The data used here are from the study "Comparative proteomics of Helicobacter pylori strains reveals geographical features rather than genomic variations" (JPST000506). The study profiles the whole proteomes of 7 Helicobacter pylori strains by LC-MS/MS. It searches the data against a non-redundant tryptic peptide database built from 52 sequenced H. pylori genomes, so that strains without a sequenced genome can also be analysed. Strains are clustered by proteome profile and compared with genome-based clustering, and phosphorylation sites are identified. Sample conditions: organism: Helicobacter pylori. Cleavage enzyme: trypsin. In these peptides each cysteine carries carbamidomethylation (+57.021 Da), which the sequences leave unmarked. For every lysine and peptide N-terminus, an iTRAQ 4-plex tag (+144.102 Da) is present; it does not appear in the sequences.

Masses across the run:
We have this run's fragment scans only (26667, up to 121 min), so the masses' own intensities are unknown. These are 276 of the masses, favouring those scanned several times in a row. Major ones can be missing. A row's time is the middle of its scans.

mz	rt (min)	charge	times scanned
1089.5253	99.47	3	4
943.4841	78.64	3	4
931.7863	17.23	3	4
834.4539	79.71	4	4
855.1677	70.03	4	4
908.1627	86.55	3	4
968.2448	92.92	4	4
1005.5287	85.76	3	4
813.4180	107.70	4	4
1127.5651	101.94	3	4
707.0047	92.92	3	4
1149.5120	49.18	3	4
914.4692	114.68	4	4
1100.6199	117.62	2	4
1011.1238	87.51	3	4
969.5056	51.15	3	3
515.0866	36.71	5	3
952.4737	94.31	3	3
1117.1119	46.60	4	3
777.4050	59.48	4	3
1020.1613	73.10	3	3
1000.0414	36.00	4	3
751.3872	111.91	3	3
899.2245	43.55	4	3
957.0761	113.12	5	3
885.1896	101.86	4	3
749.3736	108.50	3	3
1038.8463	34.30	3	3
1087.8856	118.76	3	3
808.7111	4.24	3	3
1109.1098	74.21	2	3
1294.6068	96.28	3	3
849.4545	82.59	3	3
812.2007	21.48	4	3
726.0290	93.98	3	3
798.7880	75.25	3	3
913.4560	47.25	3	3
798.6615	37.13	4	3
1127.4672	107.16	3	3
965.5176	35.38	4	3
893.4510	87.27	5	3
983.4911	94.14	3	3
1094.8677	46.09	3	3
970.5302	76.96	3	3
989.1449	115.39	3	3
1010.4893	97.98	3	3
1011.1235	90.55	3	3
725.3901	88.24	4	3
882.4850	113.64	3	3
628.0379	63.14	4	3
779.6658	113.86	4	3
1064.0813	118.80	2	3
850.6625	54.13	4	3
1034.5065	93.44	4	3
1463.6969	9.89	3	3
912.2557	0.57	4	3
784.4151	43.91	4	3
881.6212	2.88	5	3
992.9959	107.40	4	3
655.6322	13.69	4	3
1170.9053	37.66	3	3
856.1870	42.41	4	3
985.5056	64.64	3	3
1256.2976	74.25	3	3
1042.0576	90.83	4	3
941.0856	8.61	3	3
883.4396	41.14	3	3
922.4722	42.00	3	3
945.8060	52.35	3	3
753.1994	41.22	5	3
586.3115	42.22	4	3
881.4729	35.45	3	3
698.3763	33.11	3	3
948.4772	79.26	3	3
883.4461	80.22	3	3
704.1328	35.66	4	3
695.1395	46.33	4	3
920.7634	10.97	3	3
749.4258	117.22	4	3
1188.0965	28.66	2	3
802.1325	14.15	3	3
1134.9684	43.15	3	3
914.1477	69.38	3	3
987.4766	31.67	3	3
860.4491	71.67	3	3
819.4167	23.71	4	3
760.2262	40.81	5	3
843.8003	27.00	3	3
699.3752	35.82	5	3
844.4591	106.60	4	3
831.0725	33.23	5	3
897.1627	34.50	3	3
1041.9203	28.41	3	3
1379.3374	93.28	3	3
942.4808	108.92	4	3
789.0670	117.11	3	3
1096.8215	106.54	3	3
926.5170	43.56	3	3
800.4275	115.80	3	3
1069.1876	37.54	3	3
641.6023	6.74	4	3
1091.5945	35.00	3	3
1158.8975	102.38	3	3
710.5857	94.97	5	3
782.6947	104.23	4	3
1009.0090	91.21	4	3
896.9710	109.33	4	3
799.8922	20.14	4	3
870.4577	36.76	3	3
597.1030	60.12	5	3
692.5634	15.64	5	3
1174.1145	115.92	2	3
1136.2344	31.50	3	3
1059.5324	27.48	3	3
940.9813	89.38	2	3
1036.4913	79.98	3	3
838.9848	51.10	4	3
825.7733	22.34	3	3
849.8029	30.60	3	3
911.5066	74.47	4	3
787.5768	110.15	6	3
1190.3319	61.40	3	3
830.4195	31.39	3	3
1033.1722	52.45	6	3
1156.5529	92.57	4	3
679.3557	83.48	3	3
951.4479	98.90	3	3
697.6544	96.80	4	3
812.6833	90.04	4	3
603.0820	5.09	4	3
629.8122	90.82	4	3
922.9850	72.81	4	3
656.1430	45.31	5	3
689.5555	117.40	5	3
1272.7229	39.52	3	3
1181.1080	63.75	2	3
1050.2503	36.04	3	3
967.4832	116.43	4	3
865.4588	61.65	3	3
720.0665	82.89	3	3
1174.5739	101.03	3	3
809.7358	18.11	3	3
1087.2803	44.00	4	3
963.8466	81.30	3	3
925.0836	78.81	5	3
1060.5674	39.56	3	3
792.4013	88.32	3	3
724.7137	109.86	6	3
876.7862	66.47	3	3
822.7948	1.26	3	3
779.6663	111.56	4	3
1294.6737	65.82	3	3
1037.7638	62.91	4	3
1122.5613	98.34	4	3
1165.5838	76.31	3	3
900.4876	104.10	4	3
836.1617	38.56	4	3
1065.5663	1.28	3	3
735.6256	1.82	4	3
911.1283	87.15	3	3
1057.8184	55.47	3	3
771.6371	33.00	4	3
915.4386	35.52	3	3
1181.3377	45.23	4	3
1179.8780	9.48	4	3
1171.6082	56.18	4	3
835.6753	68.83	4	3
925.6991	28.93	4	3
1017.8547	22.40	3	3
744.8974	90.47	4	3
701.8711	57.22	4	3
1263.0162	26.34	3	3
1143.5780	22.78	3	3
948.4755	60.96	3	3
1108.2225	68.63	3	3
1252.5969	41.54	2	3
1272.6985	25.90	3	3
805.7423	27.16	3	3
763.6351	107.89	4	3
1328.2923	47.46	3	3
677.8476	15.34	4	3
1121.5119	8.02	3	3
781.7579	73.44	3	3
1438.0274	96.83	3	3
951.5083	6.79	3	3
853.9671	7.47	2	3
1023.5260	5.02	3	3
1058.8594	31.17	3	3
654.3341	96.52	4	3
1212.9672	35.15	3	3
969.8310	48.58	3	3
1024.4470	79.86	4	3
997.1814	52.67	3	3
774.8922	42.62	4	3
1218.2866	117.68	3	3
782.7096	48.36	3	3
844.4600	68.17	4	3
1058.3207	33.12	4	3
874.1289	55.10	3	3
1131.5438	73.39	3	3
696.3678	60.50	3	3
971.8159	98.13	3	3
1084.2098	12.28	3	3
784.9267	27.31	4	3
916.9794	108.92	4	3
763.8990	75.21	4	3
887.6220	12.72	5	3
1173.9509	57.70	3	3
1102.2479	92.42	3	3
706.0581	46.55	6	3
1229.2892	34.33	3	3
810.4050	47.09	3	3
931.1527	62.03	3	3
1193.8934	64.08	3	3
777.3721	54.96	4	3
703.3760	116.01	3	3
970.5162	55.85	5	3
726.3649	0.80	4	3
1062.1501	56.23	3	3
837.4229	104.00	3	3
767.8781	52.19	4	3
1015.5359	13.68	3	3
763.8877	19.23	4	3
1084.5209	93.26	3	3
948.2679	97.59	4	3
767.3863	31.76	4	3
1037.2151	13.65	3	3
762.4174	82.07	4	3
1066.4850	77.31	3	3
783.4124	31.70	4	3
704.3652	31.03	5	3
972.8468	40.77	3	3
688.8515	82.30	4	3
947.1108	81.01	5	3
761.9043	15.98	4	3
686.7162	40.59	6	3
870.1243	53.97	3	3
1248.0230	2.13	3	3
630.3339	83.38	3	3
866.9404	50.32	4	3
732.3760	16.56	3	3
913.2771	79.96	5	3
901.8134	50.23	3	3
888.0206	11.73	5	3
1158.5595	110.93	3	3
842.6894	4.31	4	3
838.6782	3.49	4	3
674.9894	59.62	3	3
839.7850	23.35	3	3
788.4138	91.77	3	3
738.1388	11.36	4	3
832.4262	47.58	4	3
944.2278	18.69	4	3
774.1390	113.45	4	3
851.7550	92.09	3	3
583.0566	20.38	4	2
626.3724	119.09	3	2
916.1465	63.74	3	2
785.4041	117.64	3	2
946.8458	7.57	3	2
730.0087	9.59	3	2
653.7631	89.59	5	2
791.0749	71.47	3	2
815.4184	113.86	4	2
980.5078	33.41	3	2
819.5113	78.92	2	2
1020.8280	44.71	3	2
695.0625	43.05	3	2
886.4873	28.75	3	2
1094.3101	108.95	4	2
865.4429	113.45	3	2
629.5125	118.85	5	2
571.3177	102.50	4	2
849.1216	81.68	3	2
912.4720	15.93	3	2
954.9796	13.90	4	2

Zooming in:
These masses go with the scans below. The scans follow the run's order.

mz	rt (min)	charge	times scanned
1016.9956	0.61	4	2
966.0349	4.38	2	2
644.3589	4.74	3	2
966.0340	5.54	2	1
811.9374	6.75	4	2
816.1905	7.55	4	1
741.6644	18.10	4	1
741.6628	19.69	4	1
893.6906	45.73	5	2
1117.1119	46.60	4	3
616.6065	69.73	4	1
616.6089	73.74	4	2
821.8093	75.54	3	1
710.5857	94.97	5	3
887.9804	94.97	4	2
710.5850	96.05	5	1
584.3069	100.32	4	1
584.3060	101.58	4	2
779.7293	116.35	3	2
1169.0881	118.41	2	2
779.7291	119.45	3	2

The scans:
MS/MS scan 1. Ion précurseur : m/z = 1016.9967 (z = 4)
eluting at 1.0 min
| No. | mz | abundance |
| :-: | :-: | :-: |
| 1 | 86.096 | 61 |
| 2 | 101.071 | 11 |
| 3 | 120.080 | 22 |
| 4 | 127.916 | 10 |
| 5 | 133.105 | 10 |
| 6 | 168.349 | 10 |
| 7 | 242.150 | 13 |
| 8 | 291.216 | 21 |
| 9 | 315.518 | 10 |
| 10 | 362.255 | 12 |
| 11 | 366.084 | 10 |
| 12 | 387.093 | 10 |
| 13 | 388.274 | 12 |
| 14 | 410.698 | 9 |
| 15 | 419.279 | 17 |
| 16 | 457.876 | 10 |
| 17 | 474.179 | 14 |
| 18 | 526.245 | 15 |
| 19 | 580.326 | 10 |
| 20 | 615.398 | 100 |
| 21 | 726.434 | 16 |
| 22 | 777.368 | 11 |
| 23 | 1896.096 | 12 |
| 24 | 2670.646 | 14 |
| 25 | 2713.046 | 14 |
Ranked matches:
1. YSMPVPM(ox)MNIIN(deam)GGEHADNNVDIQEFMIQPVGAK: 20%
2. YSMPVPM(ox)MNIINGGEHADNNVDIQEFMIQPVGAK picked at isotope +1: 10%
3. YSMPVPMM(ox)NIINGGEHADNNVDIQEFMIQPVGAK picked at isotope +1: 10%
4. YSMPVPMMNIINGGEHADNNVDIQEFM(ox)IQPVGAK picked at isotope +1: 5%
Fragment annotation (first sequence):
ion	m/z
y1	291.22
y2	362.26
y3	419.28
y5	615.40
b3	526.25
y6-NH3	726.43
int. IQ	242.15
immonium L/I	86.10
immonium Q	101.07
immonium F	120.08

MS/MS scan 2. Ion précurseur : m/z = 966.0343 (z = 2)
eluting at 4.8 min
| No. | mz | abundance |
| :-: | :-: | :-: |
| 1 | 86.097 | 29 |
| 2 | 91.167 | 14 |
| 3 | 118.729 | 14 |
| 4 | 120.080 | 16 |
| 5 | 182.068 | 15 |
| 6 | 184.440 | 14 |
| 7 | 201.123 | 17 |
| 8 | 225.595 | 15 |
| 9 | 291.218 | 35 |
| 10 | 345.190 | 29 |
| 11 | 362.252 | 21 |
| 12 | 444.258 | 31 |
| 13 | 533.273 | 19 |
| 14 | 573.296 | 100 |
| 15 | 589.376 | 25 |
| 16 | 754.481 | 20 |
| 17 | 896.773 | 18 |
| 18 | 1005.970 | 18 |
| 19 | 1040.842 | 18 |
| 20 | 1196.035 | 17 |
Ranked matches:
1. AEVEVADELLENLAK: 90%
Fragment annotation:
ion	m/z
y1	291.22
y2	362.25
y4	589.38
b2	345.19
b3	444.26
b4	573.30
immonium L/I	86.10

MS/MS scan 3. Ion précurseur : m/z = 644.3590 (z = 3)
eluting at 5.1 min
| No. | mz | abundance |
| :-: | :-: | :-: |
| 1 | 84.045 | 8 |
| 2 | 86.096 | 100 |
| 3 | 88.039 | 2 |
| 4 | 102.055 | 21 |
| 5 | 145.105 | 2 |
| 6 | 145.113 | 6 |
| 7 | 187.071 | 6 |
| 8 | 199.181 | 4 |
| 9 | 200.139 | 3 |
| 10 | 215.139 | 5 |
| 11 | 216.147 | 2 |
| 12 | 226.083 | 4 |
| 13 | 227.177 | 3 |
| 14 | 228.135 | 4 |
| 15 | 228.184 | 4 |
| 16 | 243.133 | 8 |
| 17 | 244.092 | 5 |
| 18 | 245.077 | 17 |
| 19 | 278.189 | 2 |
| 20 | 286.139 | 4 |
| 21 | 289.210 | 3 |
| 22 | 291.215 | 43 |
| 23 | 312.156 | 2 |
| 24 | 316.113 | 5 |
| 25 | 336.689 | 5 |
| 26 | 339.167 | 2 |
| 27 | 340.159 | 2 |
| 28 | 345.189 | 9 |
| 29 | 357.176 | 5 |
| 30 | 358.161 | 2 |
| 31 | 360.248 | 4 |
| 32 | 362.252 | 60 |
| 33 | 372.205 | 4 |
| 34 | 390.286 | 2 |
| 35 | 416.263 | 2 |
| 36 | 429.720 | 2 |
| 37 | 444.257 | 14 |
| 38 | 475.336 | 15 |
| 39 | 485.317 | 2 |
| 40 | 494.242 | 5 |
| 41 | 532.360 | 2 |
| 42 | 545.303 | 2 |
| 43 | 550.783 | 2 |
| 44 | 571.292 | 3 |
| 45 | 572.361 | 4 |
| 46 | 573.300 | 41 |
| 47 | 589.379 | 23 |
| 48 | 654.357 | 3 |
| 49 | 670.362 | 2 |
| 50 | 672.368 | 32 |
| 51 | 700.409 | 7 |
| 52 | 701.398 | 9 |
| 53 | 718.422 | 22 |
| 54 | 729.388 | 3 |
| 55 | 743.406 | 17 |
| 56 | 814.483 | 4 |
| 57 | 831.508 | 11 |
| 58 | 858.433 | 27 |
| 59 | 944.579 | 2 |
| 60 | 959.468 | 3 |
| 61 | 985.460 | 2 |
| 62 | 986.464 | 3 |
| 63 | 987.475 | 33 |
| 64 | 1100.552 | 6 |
The same neutral mass as scan 2, in a different charge state and at about the same time. Shared peaks include scan 2's b2, b3, b4, y1, y2 and y4.
Ranked matches:
1. AEVEVADELLENLAK: 99%
Fragment annotation:
ion	m/z
y1	291.22
y2	362.25
y3	475.34
y4	589.38
y5	718.42
y6	831.51
b1	216.15
b2	345.19
b3	444.26
b4	573.30
b5	672.37
b6	743.41
b7	858.43
b8	987.48
b9	1100.55
y5-H2O	700.41
y5-NH3	701.40
y6-NH3	814.48
b5-H2O	654.36
a4	545.30
int. AD	187.07
int. LL-CO	199.18
int. NL-CO	200.14
int. EL-CO	215.14
int. EN-H2O	226.08
int. LL	227.18
int. NL	228.14
int. EL	243.13
int. EN	244.09
int. DE	245.08
int. VAD	286.14
int. ADE	316.11
int. LEN-H2O	339.17
int. LEN	357.18
int. EVE	358.16
immonium E-H2O	84.05
immonium L/I	86.10
immonium D	88.04
immonium E	102.06

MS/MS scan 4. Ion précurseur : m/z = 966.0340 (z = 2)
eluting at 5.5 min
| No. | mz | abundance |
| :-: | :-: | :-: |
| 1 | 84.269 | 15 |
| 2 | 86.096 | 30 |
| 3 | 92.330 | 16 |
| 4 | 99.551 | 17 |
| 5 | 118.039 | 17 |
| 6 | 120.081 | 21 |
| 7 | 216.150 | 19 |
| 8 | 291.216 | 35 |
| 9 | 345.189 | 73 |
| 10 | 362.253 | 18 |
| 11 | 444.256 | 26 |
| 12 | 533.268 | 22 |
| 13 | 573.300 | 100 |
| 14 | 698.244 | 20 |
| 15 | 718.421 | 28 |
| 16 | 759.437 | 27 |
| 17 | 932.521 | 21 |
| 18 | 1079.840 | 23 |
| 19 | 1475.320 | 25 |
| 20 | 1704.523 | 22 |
Same precursor as scan 2. The peaks in common include that scan's b2, b3, b4, y1 and y2.
Ranked matches:
1. AEVEVADELLENLAK: 99%
Fragment annotation:
ion	m/z
y1	291.22
y2	362.25
y5	718.42
b1	216.15
b2	345.19
b3	444.26
b4	573.30
immonium L/I	86.10

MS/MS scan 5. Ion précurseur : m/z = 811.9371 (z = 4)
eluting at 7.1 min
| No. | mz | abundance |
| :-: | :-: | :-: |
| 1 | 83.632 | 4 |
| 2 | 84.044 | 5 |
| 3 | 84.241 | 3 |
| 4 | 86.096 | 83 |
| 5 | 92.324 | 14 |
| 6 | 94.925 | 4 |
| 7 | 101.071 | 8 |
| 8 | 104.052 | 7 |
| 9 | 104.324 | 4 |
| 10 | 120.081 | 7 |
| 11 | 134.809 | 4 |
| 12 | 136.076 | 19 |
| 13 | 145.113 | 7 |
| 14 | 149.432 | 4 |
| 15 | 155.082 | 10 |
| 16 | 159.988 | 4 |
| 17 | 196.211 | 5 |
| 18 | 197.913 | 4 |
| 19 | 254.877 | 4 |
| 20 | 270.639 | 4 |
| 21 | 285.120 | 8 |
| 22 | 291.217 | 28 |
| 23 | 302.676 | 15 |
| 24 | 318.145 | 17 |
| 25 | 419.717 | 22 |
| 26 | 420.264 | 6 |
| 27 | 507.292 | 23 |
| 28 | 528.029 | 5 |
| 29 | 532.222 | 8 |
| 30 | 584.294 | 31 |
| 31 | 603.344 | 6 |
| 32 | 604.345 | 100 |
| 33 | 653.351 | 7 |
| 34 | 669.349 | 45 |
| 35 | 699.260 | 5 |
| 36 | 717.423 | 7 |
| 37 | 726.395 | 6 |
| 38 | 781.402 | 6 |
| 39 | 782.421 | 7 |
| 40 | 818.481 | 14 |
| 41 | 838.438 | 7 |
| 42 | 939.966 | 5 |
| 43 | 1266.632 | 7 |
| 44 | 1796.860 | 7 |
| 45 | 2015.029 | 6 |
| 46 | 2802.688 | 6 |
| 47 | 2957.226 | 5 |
Ranked matches:
1. GHSNIQGLTDLGLLSQSLPGYMTLPSEK: 99%
Fragment annotation:
ion	m/z
y1	291.22
y2	420.26
y3	507.29
y4	604.35
y4^2	302.68
y5	717.42
y6	818.48
y10	1266.63
b4^2	270.64
b5	653.35
b6	781.40
b7	838.44
b7^2	419.72
b10^2	584.29
b12^2	669.35
b14^2	782.42
int. PG	155.08
int. PGY	318.15
immonium E-H2O	84.04
immonium L/I	86.10
immonium Q	101.07
immonium M	104.05
immonium Y	136.08

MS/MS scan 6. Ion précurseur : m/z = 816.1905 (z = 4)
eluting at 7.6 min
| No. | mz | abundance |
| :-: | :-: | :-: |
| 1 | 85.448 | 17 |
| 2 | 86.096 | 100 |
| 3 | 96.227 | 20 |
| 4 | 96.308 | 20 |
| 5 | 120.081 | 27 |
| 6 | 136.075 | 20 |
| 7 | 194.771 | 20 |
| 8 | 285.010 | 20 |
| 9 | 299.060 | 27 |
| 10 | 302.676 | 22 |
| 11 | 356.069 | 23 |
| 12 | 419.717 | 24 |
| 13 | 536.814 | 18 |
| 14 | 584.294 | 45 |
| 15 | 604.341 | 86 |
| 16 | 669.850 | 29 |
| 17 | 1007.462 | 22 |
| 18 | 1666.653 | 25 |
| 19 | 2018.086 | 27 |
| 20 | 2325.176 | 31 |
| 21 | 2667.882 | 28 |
Ranked matches:
1. GHSNIQGLTDLGLLSQSLPGYM(ox)TLPSEK picked at isotope +1: 50%
2. GHSNIQGLTDLGLLSQSLP(ox)GYMTLPSEK picked at isotope +1: 5%
Positional isomers that this scan does not fully resolve.
Fragment annotation (first sequence):
ion	m/z
y4	604.34
y4^2	302.68
b7^2	419.72
b10^2	584.29
immonium L/I	86.10
immonium Y	136.08

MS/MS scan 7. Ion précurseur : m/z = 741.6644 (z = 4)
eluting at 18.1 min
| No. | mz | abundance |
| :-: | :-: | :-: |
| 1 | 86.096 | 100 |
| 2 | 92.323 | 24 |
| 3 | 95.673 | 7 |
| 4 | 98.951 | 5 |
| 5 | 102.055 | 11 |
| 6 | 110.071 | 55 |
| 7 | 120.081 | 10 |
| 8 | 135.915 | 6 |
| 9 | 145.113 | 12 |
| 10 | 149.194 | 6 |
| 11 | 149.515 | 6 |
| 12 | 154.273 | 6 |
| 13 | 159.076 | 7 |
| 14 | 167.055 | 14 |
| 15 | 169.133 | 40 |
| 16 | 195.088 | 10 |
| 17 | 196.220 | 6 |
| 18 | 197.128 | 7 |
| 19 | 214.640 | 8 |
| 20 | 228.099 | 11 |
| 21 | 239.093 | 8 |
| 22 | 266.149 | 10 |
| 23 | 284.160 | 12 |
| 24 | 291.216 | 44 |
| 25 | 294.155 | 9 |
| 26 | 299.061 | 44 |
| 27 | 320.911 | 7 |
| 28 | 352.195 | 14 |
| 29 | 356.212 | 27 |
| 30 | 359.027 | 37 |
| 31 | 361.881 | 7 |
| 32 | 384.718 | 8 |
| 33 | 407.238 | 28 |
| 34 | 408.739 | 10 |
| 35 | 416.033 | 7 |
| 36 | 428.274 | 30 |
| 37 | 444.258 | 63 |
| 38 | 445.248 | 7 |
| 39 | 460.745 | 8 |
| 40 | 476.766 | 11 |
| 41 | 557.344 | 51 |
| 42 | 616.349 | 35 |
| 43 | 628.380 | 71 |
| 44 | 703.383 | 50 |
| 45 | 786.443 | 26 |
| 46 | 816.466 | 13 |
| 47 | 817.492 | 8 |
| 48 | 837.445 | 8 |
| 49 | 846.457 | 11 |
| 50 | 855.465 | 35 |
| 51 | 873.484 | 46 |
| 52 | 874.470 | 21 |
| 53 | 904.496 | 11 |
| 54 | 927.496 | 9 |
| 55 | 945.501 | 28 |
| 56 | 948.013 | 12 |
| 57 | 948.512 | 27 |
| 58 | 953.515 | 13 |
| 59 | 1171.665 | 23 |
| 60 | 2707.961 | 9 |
Ranked matches:
1. IGEIATGSPVSTELGHVLIEISSTHK: 99%
Fragment annotation:
ion	m/z
y1	291.22
y2	428.27
y2^2	214.64
y4	616.35
y5	703.38
y5^2	352.20
y6	816.47
y6^2	408.74
y7	945.50
y9	1171.67
y15^2	904.50
y16^2	948.01
b3	444.26
b4	557.34
b5	628.38
b7	786.44
b8	873.48
b18^2	953.52
y7-H2O	927.50
b8-H2O	855.47
int. TG	159.08
int. PV-CO	169.13
int. GH	195.09
int. PV	197.13
int. SPV-H2O	266.15
int. SPV	284.16
int. GHV	294.16
int. LGHV	407.24
immonium L/I	86.10
immonium E	102.06
immonium H	110.07

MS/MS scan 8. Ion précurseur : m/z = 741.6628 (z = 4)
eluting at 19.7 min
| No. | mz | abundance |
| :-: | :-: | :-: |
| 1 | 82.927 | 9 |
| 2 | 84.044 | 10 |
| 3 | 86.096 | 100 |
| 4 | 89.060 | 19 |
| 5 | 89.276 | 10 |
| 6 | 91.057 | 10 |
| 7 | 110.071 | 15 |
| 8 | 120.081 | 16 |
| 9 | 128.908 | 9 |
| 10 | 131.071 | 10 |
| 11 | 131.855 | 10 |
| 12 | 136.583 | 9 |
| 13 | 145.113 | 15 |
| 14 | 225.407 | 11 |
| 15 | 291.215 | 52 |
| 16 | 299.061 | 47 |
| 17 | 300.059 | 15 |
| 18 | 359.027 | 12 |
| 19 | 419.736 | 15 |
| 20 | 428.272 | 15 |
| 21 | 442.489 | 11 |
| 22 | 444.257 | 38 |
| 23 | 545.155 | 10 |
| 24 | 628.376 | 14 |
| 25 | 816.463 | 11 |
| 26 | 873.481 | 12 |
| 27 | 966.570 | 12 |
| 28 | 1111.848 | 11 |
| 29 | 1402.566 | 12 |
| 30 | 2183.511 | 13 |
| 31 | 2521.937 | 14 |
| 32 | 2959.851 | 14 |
The same precursor as scan 7, but 2 min later. Recurring here: scan 7's b3, b5, b8, y1, y2 and y6.
Ranked matches:
1. IGEIATGSPVSTELGHVLIEISSTHK: 60%
Fragment annotation:
ion	m/z
y1	291.22
y2	428.27
y6	816.46
b3	444.26
b5	628.38
b8	873.48
immonium E-H2O	84.04
immonium L/I	86.10
immonium H	110.07

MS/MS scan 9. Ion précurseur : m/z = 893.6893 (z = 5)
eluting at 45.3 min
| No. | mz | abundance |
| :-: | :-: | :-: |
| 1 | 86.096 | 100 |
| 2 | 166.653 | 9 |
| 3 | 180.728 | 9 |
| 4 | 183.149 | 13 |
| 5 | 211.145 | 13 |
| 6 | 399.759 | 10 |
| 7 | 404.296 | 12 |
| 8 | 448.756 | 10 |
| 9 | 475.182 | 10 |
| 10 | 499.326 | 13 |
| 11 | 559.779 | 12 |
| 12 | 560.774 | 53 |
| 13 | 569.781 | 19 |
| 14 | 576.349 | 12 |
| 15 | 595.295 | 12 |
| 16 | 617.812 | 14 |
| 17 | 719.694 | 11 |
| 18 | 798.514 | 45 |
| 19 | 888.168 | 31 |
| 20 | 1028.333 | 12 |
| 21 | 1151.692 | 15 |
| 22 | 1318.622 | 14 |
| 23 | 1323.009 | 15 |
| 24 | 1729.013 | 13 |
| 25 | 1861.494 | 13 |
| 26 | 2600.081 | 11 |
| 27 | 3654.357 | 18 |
Ranked matches:
1. NAQHVEVESIPLPDMPHAPSNILIQDIPLPGAQPPSILK: 60%
Fragment annotation:
ion	m/z
y2	404.30
y6	798.51
y6^2	399.76
y10	1151.69
y10^2	576.35
b4	595.30
b9^2	569.78
b9-H2O^2	560.77
b10-NH3^2	617.81
immonium L/I	86.10

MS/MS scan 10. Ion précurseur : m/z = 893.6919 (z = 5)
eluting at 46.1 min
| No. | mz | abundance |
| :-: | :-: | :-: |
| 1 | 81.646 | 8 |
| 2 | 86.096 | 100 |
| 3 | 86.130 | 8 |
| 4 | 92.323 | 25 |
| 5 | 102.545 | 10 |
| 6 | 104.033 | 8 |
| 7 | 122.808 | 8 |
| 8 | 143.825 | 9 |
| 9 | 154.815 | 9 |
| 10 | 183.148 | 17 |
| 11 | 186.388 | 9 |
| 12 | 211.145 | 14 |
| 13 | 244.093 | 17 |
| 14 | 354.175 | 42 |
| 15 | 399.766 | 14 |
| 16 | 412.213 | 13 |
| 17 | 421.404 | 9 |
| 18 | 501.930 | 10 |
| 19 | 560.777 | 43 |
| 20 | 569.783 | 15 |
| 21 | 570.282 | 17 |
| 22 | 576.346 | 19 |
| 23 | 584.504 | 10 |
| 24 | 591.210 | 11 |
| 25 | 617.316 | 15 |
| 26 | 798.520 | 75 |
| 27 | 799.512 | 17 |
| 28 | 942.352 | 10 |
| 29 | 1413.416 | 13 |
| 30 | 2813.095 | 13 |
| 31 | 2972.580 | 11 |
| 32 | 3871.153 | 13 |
Ranked matches:
1. NAQHVEVESIPLPDMPHAPSNILIQDIPLPGAQPPSILK: 60%
Fragment annotation:
ion	m/z
y6	798.52
y6^2	399.77
y10^2	576.35
b6^2	412.21
b9^2	569.78
b9-H2O^2	560.78
b10-H2O^2	617.32
int. IP-CO	183.15
int. IP	211.15
int. QD	244.09
int. PGAQ	354.18
immonium L/I	86.10
b9^2 isotope	570.28

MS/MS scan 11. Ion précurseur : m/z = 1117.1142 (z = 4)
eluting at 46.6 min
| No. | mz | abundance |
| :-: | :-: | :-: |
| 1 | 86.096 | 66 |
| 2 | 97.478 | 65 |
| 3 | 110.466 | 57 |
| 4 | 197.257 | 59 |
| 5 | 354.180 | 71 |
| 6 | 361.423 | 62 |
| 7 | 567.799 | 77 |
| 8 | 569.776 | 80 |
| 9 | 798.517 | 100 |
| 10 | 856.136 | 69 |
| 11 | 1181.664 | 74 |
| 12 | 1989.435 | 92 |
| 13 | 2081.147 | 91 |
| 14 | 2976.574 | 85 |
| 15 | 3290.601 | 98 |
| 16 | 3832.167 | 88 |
Ranked matches:
1. NAQHVEVESIPLPDMPHAPSNILIQDIPLPGAQPPSILK picked at isotope +1: 30%
Fragment annotation:
ion	m/z
y6	798.52
y32^3	1181.66
b9^2	569.78
immonium L/I	86.10

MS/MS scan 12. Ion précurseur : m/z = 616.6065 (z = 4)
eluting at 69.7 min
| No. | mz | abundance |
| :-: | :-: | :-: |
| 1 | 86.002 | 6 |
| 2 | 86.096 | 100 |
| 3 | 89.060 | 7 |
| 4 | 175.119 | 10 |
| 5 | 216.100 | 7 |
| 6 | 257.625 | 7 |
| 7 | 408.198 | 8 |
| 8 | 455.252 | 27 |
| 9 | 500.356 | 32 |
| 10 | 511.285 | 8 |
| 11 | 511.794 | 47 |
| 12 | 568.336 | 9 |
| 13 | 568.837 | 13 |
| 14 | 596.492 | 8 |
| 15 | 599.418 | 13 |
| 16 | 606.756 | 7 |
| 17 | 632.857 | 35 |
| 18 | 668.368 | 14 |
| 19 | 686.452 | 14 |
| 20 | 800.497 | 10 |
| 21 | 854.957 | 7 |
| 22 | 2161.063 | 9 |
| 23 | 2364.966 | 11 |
Ranked matches:
1. KFESEILEAISQNSVVIIR: 99%
Fragment annotation:
ion	m/z
y1	175.12
y4	500.36
y5	599.42
y6	686.45
y7	800.50
b5^2	455.25
b6^2	511.79
b7^2	568.34
b8^2	632.86
b9^2	668.37
immonium L/I	86.10

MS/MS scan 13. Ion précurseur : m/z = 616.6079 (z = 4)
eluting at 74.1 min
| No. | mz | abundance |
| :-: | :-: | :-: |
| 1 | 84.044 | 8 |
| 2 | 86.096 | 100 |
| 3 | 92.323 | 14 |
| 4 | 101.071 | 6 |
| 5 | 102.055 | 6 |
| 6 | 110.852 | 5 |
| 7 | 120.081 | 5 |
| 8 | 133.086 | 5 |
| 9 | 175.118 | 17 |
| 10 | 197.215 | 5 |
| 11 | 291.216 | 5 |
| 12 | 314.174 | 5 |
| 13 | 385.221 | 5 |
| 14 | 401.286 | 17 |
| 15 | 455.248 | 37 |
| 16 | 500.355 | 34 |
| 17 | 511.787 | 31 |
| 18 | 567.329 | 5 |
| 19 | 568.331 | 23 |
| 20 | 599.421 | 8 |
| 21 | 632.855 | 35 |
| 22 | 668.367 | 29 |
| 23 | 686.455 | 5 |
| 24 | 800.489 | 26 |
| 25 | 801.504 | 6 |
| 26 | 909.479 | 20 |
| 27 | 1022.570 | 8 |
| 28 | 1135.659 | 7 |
The same precursor as scan 12, but 4 min later. The peaks in common include that scan's b7^2, b8^2, b9^2, y1, y4, y5, y6 and y7.
Ranked matches:
1. KFESEILEAISQNSVVIIR: 99%
Fragment annotation:
ion	m/z
y1	175.12
y3	401.29
y4	500.36
y5	599.42
y6	686.46
y7	800.49
b5	909.48
b5^2	455.25
b6	1022.57
b6^2	511.79
b7	1135.66
b7^2	568.33
b8^2	632.86
b9^2	668.37
immonium E-H2O	84.04
immonium L/I	86.10
immonium Q	101.07
immonium E	102.06
immonium F	120.08

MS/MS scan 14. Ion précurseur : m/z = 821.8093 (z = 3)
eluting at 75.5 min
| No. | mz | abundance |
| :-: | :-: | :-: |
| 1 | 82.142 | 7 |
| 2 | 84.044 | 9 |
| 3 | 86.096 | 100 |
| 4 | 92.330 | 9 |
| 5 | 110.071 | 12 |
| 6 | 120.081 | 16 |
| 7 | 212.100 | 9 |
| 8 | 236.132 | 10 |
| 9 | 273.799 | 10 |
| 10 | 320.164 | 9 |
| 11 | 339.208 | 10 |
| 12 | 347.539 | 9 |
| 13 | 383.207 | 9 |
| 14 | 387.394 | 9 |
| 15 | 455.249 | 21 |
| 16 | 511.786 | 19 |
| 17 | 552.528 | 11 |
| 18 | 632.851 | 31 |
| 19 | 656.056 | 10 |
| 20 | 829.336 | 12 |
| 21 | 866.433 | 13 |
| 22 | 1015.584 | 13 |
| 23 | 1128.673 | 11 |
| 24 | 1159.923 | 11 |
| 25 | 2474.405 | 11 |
The same neutral mass as scan 13, at another charge. Shared peaks include scan 13's b5^2, b6^2 and b8^2.
Ranked matches:
1. KFESEILEAISQNSVVIIR: 90%
Fragment annotation:
ion	m/z
y9	1015.58
y10	1128.67
b5^2	455.25
b6^2	511.79
b8^2	632.85
immonium E-H2O	84.04
immonium L/I	86.10
immonium F	120.08

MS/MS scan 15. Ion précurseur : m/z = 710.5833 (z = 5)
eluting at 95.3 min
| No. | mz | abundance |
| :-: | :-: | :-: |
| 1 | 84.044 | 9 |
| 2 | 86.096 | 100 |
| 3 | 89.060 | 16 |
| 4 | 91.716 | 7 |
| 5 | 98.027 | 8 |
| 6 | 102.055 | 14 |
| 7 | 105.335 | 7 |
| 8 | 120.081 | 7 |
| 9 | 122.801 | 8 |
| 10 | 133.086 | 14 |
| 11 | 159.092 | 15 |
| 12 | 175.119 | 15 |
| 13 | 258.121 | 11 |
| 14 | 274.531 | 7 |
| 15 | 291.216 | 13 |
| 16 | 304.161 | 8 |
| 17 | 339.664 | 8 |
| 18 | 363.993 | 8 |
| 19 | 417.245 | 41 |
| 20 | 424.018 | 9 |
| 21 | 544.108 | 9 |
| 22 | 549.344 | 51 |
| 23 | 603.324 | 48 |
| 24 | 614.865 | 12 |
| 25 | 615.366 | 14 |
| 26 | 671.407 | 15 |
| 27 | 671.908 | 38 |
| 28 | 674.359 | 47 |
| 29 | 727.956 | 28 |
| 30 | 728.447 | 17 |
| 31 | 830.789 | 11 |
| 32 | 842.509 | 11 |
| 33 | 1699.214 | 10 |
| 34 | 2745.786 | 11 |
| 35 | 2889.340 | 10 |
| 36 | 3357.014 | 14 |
Ranked matches:
1. LLLEKPDMLLLDEPTNHLDAESVAWLER: 90%
Fragment annotation:
ion	m/z
y1	175.12
y2	304.16
y3	417.25
y4	603.32
y5	674.36
b7^2	549.34
b8^2	614.87
b9^2	671.41
immonium E-H2O	84.04
immonium L/I	86.10
immonium E	102.06
immonium W	159.09
b8^2 isotope	615.37

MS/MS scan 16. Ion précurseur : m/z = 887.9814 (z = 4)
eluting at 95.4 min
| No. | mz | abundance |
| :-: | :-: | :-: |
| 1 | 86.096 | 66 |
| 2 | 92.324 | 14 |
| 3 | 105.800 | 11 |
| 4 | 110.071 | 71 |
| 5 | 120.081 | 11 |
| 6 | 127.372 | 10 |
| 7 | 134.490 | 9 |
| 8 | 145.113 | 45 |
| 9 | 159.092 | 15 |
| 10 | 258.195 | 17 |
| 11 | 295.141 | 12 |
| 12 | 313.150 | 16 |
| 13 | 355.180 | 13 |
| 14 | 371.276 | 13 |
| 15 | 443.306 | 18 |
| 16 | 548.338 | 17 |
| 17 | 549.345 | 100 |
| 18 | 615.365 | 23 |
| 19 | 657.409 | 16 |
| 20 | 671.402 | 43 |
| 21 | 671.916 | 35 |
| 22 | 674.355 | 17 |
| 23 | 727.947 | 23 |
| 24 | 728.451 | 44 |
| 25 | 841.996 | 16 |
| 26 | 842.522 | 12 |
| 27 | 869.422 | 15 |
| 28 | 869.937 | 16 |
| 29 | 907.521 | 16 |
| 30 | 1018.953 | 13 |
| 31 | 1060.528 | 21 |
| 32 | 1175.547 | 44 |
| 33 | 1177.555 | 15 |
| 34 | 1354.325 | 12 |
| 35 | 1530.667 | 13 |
The same neutral mass as scan 15, in a different charge state and at about the same time. Shared peaks include that scan's b7^2, b9^2 and y5.
Ranked matches:
1. LLLEKPDMLLLDEPTNHLDAESVAWLER: 90%
Fragment annotation:
ion	m/z
y5	674.36
y9	1060.53
y10	1175.55
y15^2	869.42
b1	258.20
b2	371.28
b5^2	443.31
b7^2	549.35
b9^2	671.40
b10^2	727.95
b12^2	842.00
int. PTN-H2O	295.14
int. PTN	313.15
immonium L/I	86.10
immonium H	110.07
immonium W	159.09

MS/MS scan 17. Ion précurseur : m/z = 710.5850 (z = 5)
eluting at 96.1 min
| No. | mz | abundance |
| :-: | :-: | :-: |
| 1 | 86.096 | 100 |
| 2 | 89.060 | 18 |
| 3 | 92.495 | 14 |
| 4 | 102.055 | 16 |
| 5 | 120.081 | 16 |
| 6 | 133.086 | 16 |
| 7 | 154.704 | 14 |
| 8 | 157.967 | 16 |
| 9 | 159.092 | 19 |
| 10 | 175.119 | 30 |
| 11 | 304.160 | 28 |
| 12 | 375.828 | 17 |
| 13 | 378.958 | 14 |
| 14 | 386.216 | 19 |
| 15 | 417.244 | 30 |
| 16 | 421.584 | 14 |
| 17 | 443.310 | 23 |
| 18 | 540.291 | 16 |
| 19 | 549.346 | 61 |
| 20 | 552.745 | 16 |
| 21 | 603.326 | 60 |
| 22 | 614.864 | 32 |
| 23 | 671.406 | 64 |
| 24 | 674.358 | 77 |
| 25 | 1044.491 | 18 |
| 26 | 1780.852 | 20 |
The same neutral mass as scan 16, in a different charge state. The peaks in common include that scan's b5^2, b7^2, b9^2 and y5.
Ranked matches:
1. LLLEKPDMLLLDEPTNHLDAESVAWLER: 90%
Fragment annotation:
ion	m/z
y1	175.12
y2	304.16
y3	417.24
y4	603.33
y5	674.36
b5^2	443.31
b7^2	549.35
b8^2	614.86
b9^2	671.41
immonium L/I	86.10
immonium E	102.06
immonium W	159.09

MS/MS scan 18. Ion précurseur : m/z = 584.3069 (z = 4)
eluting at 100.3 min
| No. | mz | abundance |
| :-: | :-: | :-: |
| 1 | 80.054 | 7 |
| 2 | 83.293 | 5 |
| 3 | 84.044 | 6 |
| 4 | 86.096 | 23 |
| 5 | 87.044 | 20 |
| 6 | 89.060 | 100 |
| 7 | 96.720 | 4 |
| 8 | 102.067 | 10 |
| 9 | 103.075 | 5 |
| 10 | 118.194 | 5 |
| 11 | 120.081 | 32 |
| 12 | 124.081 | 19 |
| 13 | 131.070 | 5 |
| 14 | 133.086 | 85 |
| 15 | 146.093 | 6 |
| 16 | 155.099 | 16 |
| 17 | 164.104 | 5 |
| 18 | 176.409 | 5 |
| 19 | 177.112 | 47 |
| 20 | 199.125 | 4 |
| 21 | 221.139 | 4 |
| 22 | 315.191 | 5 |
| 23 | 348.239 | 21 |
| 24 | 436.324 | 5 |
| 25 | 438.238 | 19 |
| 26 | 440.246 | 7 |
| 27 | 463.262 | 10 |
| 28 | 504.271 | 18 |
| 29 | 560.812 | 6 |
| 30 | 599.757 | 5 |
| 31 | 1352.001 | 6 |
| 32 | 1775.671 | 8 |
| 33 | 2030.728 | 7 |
Ranked matches:
1. LHNIEQQLLSMFGDTDGK: 90%
Fragment annotation:
ion	m/z
y2	348.24
y3	463.26
b6^2	440.25
b7^2	504.27
b8^2	560.81
immonium E-H2O	84.04
immonium L/I	86.10
immonium F	120.08

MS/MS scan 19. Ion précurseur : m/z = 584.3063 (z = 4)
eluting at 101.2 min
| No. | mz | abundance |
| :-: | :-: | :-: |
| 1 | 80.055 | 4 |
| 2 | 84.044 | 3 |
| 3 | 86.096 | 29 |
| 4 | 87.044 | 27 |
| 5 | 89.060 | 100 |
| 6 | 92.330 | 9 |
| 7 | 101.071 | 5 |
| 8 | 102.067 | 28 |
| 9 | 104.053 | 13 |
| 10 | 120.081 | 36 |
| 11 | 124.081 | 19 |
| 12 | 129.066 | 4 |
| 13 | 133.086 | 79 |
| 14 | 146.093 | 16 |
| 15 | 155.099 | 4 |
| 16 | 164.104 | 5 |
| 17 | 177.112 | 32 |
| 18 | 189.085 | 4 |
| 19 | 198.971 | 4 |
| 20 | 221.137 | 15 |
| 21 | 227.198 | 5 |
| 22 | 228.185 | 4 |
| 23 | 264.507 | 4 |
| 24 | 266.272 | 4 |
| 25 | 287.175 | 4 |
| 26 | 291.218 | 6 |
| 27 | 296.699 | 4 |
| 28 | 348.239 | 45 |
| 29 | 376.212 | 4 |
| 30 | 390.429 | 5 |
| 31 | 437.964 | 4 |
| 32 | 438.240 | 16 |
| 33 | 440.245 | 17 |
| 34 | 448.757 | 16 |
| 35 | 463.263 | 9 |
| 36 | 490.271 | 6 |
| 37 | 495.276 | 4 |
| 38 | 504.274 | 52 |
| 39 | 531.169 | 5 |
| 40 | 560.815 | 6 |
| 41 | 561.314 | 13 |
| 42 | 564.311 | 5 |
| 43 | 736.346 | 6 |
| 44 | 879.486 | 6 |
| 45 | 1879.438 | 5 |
Same precursor as scan 18. Shared peaks include that scan's b6^2, b7^2, b8^2, y2 and y3.
Ranked matches:
1. LHNIEQQLLSMFGDTDGK: 99%
Fragment annotation:
ion	m/z
y1	291.22
y2	348.24
y3	463.26
y4	564.31
y6	736.35
b5^2	376.21
b6	879.49
b6^2	440.25
b7^2	504.27
b8^2	560.82
b7-H2O^2	495.28
immonium E-H2O	84.04
immonium L/I	86.10
immonium Q	101.07
immonium M	104.05
immonium F	120.08

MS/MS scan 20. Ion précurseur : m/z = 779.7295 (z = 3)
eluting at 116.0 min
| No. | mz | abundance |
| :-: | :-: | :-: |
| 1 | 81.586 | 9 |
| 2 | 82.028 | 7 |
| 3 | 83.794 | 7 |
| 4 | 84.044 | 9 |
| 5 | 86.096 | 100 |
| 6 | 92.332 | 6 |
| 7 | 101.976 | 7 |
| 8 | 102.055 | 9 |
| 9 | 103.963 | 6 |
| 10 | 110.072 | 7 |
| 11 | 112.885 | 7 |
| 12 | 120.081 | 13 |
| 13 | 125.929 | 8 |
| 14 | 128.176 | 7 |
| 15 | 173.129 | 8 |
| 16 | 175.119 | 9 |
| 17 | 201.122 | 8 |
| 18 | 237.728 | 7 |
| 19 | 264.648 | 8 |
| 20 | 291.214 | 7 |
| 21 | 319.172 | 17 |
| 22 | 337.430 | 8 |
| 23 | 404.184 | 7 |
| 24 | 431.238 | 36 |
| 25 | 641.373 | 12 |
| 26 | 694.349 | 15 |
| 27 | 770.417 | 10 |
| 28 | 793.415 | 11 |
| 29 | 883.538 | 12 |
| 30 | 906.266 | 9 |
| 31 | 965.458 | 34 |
Ranked matches:
1. SQAPLESSLDSLGDVFLDSGR: 90%
Fragment annotation:
ion	m/z
y1	175.12
y3	319.17
y6	694.35
y7	793.42
y9	965.46
b3	431.24
b5	641.37
b6	770.42
int. SL-CO	173.13
int. SL	201.12
immonium E-H2O	84.04
immonium L/I	86.10
immonium E	102.06
immonium F	120.08

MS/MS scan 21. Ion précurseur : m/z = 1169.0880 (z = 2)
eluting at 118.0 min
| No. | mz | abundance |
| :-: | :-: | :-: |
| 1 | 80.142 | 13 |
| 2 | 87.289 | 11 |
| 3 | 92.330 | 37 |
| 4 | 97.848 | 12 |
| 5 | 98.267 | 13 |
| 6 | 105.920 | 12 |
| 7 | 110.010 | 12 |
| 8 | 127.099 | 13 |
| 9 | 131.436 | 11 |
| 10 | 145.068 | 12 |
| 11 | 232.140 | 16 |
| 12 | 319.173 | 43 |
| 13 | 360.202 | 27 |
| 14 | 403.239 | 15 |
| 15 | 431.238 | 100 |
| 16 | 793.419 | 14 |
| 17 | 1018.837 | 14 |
Same neutral mass as scan 20, in a different charge state, but 2 min later. Shared peaks include that scan's b3, y3 and y7.
Ranked matches:
1. SQAPLESSLDSLGDVFLDSGR: 90%
Fragment annotation:
ion	m/z
y3	319.17
y7	793.42
b1	232.14
b2	360.20
b3	431.24
a3	403.24

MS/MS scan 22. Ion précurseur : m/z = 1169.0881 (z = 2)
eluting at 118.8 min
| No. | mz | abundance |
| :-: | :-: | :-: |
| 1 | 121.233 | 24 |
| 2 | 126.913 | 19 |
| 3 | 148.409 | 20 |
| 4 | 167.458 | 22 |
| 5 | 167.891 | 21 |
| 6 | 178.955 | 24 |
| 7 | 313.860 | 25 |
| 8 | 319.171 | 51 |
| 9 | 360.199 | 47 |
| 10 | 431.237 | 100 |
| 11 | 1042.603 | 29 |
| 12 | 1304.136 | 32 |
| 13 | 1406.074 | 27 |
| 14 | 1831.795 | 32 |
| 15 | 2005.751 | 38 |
The same precursor as scan 21. Recurring here: that scan's b2, b3 and y3.
Ranked matches:
1. SQAPLESSLDSLGDVFLDSGR: 60%
Fragment annotation:
ion	m/z
y3	319.17
b2	360.20
b3	431.24

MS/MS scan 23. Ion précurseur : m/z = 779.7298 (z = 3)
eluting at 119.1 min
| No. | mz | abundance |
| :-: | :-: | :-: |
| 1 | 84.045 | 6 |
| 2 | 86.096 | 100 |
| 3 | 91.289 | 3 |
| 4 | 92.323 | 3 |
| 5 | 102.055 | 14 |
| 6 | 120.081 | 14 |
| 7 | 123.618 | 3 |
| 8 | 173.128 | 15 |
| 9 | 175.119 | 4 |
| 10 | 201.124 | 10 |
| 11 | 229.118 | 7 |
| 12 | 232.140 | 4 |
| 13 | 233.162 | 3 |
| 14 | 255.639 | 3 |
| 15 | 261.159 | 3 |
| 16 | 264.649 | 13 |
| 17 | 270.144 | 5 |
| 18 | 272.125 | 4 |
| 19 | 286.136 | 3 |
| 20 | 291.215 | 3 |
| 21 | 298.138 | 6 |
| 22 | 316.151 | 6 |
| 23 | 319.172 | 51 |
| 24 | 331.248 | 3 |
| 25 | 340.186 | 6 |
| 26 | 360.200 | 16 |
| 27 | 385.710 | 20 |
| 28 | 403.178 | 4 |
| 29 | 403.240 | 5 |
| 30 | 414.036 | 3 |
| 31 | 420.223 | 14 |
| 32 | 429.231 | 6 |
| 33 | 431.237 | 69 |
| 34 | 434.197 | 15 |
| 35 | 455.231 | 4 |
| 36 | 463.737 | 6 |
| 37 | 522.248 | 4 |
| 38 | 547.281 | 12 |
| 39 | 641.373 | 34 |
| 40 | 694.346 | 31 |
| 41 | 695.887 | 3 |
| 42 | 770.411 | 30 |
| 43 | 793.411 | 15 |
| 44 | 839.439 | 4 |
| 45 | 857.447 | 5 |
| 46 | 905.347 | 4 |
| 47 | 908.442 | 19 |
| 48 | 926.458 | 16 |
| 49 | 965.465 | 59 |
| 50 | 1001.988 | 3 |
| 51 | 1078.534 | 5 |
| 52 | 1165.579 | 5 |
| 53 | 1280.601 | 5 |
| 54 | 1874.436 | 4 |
The same precursor as scan 20, but 3 min later. Shared peaks include that scan's b3, b5, b6, y1, y3, y6, y7 and y9.
Ranked matches:
1. SQAPLESSLDSLGDVFLDSGR: 99%
Fragment annotation:
ion	m/z
y1	175.12
y3	319.17
y4	434.20
y5	547.28
y6	694.35
y7	793.41
y8	908.44
y9	965.47
y10	1078.53
y11	1165.58
y12	1280.60
b1	232.14
b2	360.20
b3	431.24
b5	641.37
b6	770.41
b7	857.45
b7-H2O	839.44
b8-H2O	926.46
a3	403.24
int. SL-CO	173.13
int. SL	201.12
int. LD	229.12
int. FL-CO	233.16
int. FL	261.16
int. GDV	272.13
int. LGD	286.14
int. SLD-H2O	298.14
int. SLD	316.15
int. PLE	340.19
int. SSLD	403.18
int. LDSL	429.23
immonium E-H2O	84.05
immonium L/I	86.10
immonium E	102.06
immonium F	120.08

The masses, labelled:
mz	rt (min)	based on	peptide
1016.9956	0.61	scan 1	YSMPVPM(ox)MNIIN(deam)GGEHADNNVDIQEFMIQPVGAK (only a guess)
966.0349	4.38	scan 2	AEVEVADELLENLAK
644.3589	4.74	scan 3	AEVEVADELLENLAK
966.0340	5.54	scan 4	AEVEVADELLENLAK
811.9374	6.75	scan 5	GHSNIQGLTDLGLLSQSLPGYMTLPSEK
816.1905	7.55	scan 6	GHSNIQGLTDLGLLSQSLPGYM(ox)TLPSEK picked at isotope +1 (uncertain)
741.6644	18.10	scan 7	IGEIATGSPVSTELGHVLIEISSTHK
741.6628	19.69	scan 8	IGEIATGSPVSTELGHVLIEISSTHK (uncertain)
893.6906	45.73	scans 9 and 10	NAQHVEVESIPLPDMPHAPSNILIQDIPLPGAQPPSILK (uncertain)
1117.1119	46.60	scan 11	NAQHVEVESIPLPDMPHAPSNILIQDIPLPGAQPPSILK picked at isotope +1 (only a guess)
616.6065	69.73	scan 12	KFESEILEAISQNSVVIIR
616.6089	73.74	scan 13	KFESEILEAISQNSVVIIR
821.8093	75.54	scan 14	KFESEILEAISQNSVVIIR
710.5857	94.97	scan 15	LLLEKPDMLLLDEPTNHLDAESVAWLER
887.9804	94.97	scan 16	LLLEKPDMLLLDEPTNHLDAESVAWLER
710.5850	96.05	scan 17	LLLEKPDMLLLDEPTNHLDAESVAWLER
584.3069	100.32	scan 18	LHNIEQQLLSMFGDTDGK
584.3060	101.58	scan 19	LHNIEQQLLSMFGDTDGK
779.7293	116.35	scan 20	SQAPLESSLDSLGDVFLDSGR
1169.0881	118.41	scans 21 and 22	SQAPLESSLDSLGDVFLDSGR
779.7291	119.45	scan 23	SQAPLESSLDSLGDVFLDSGR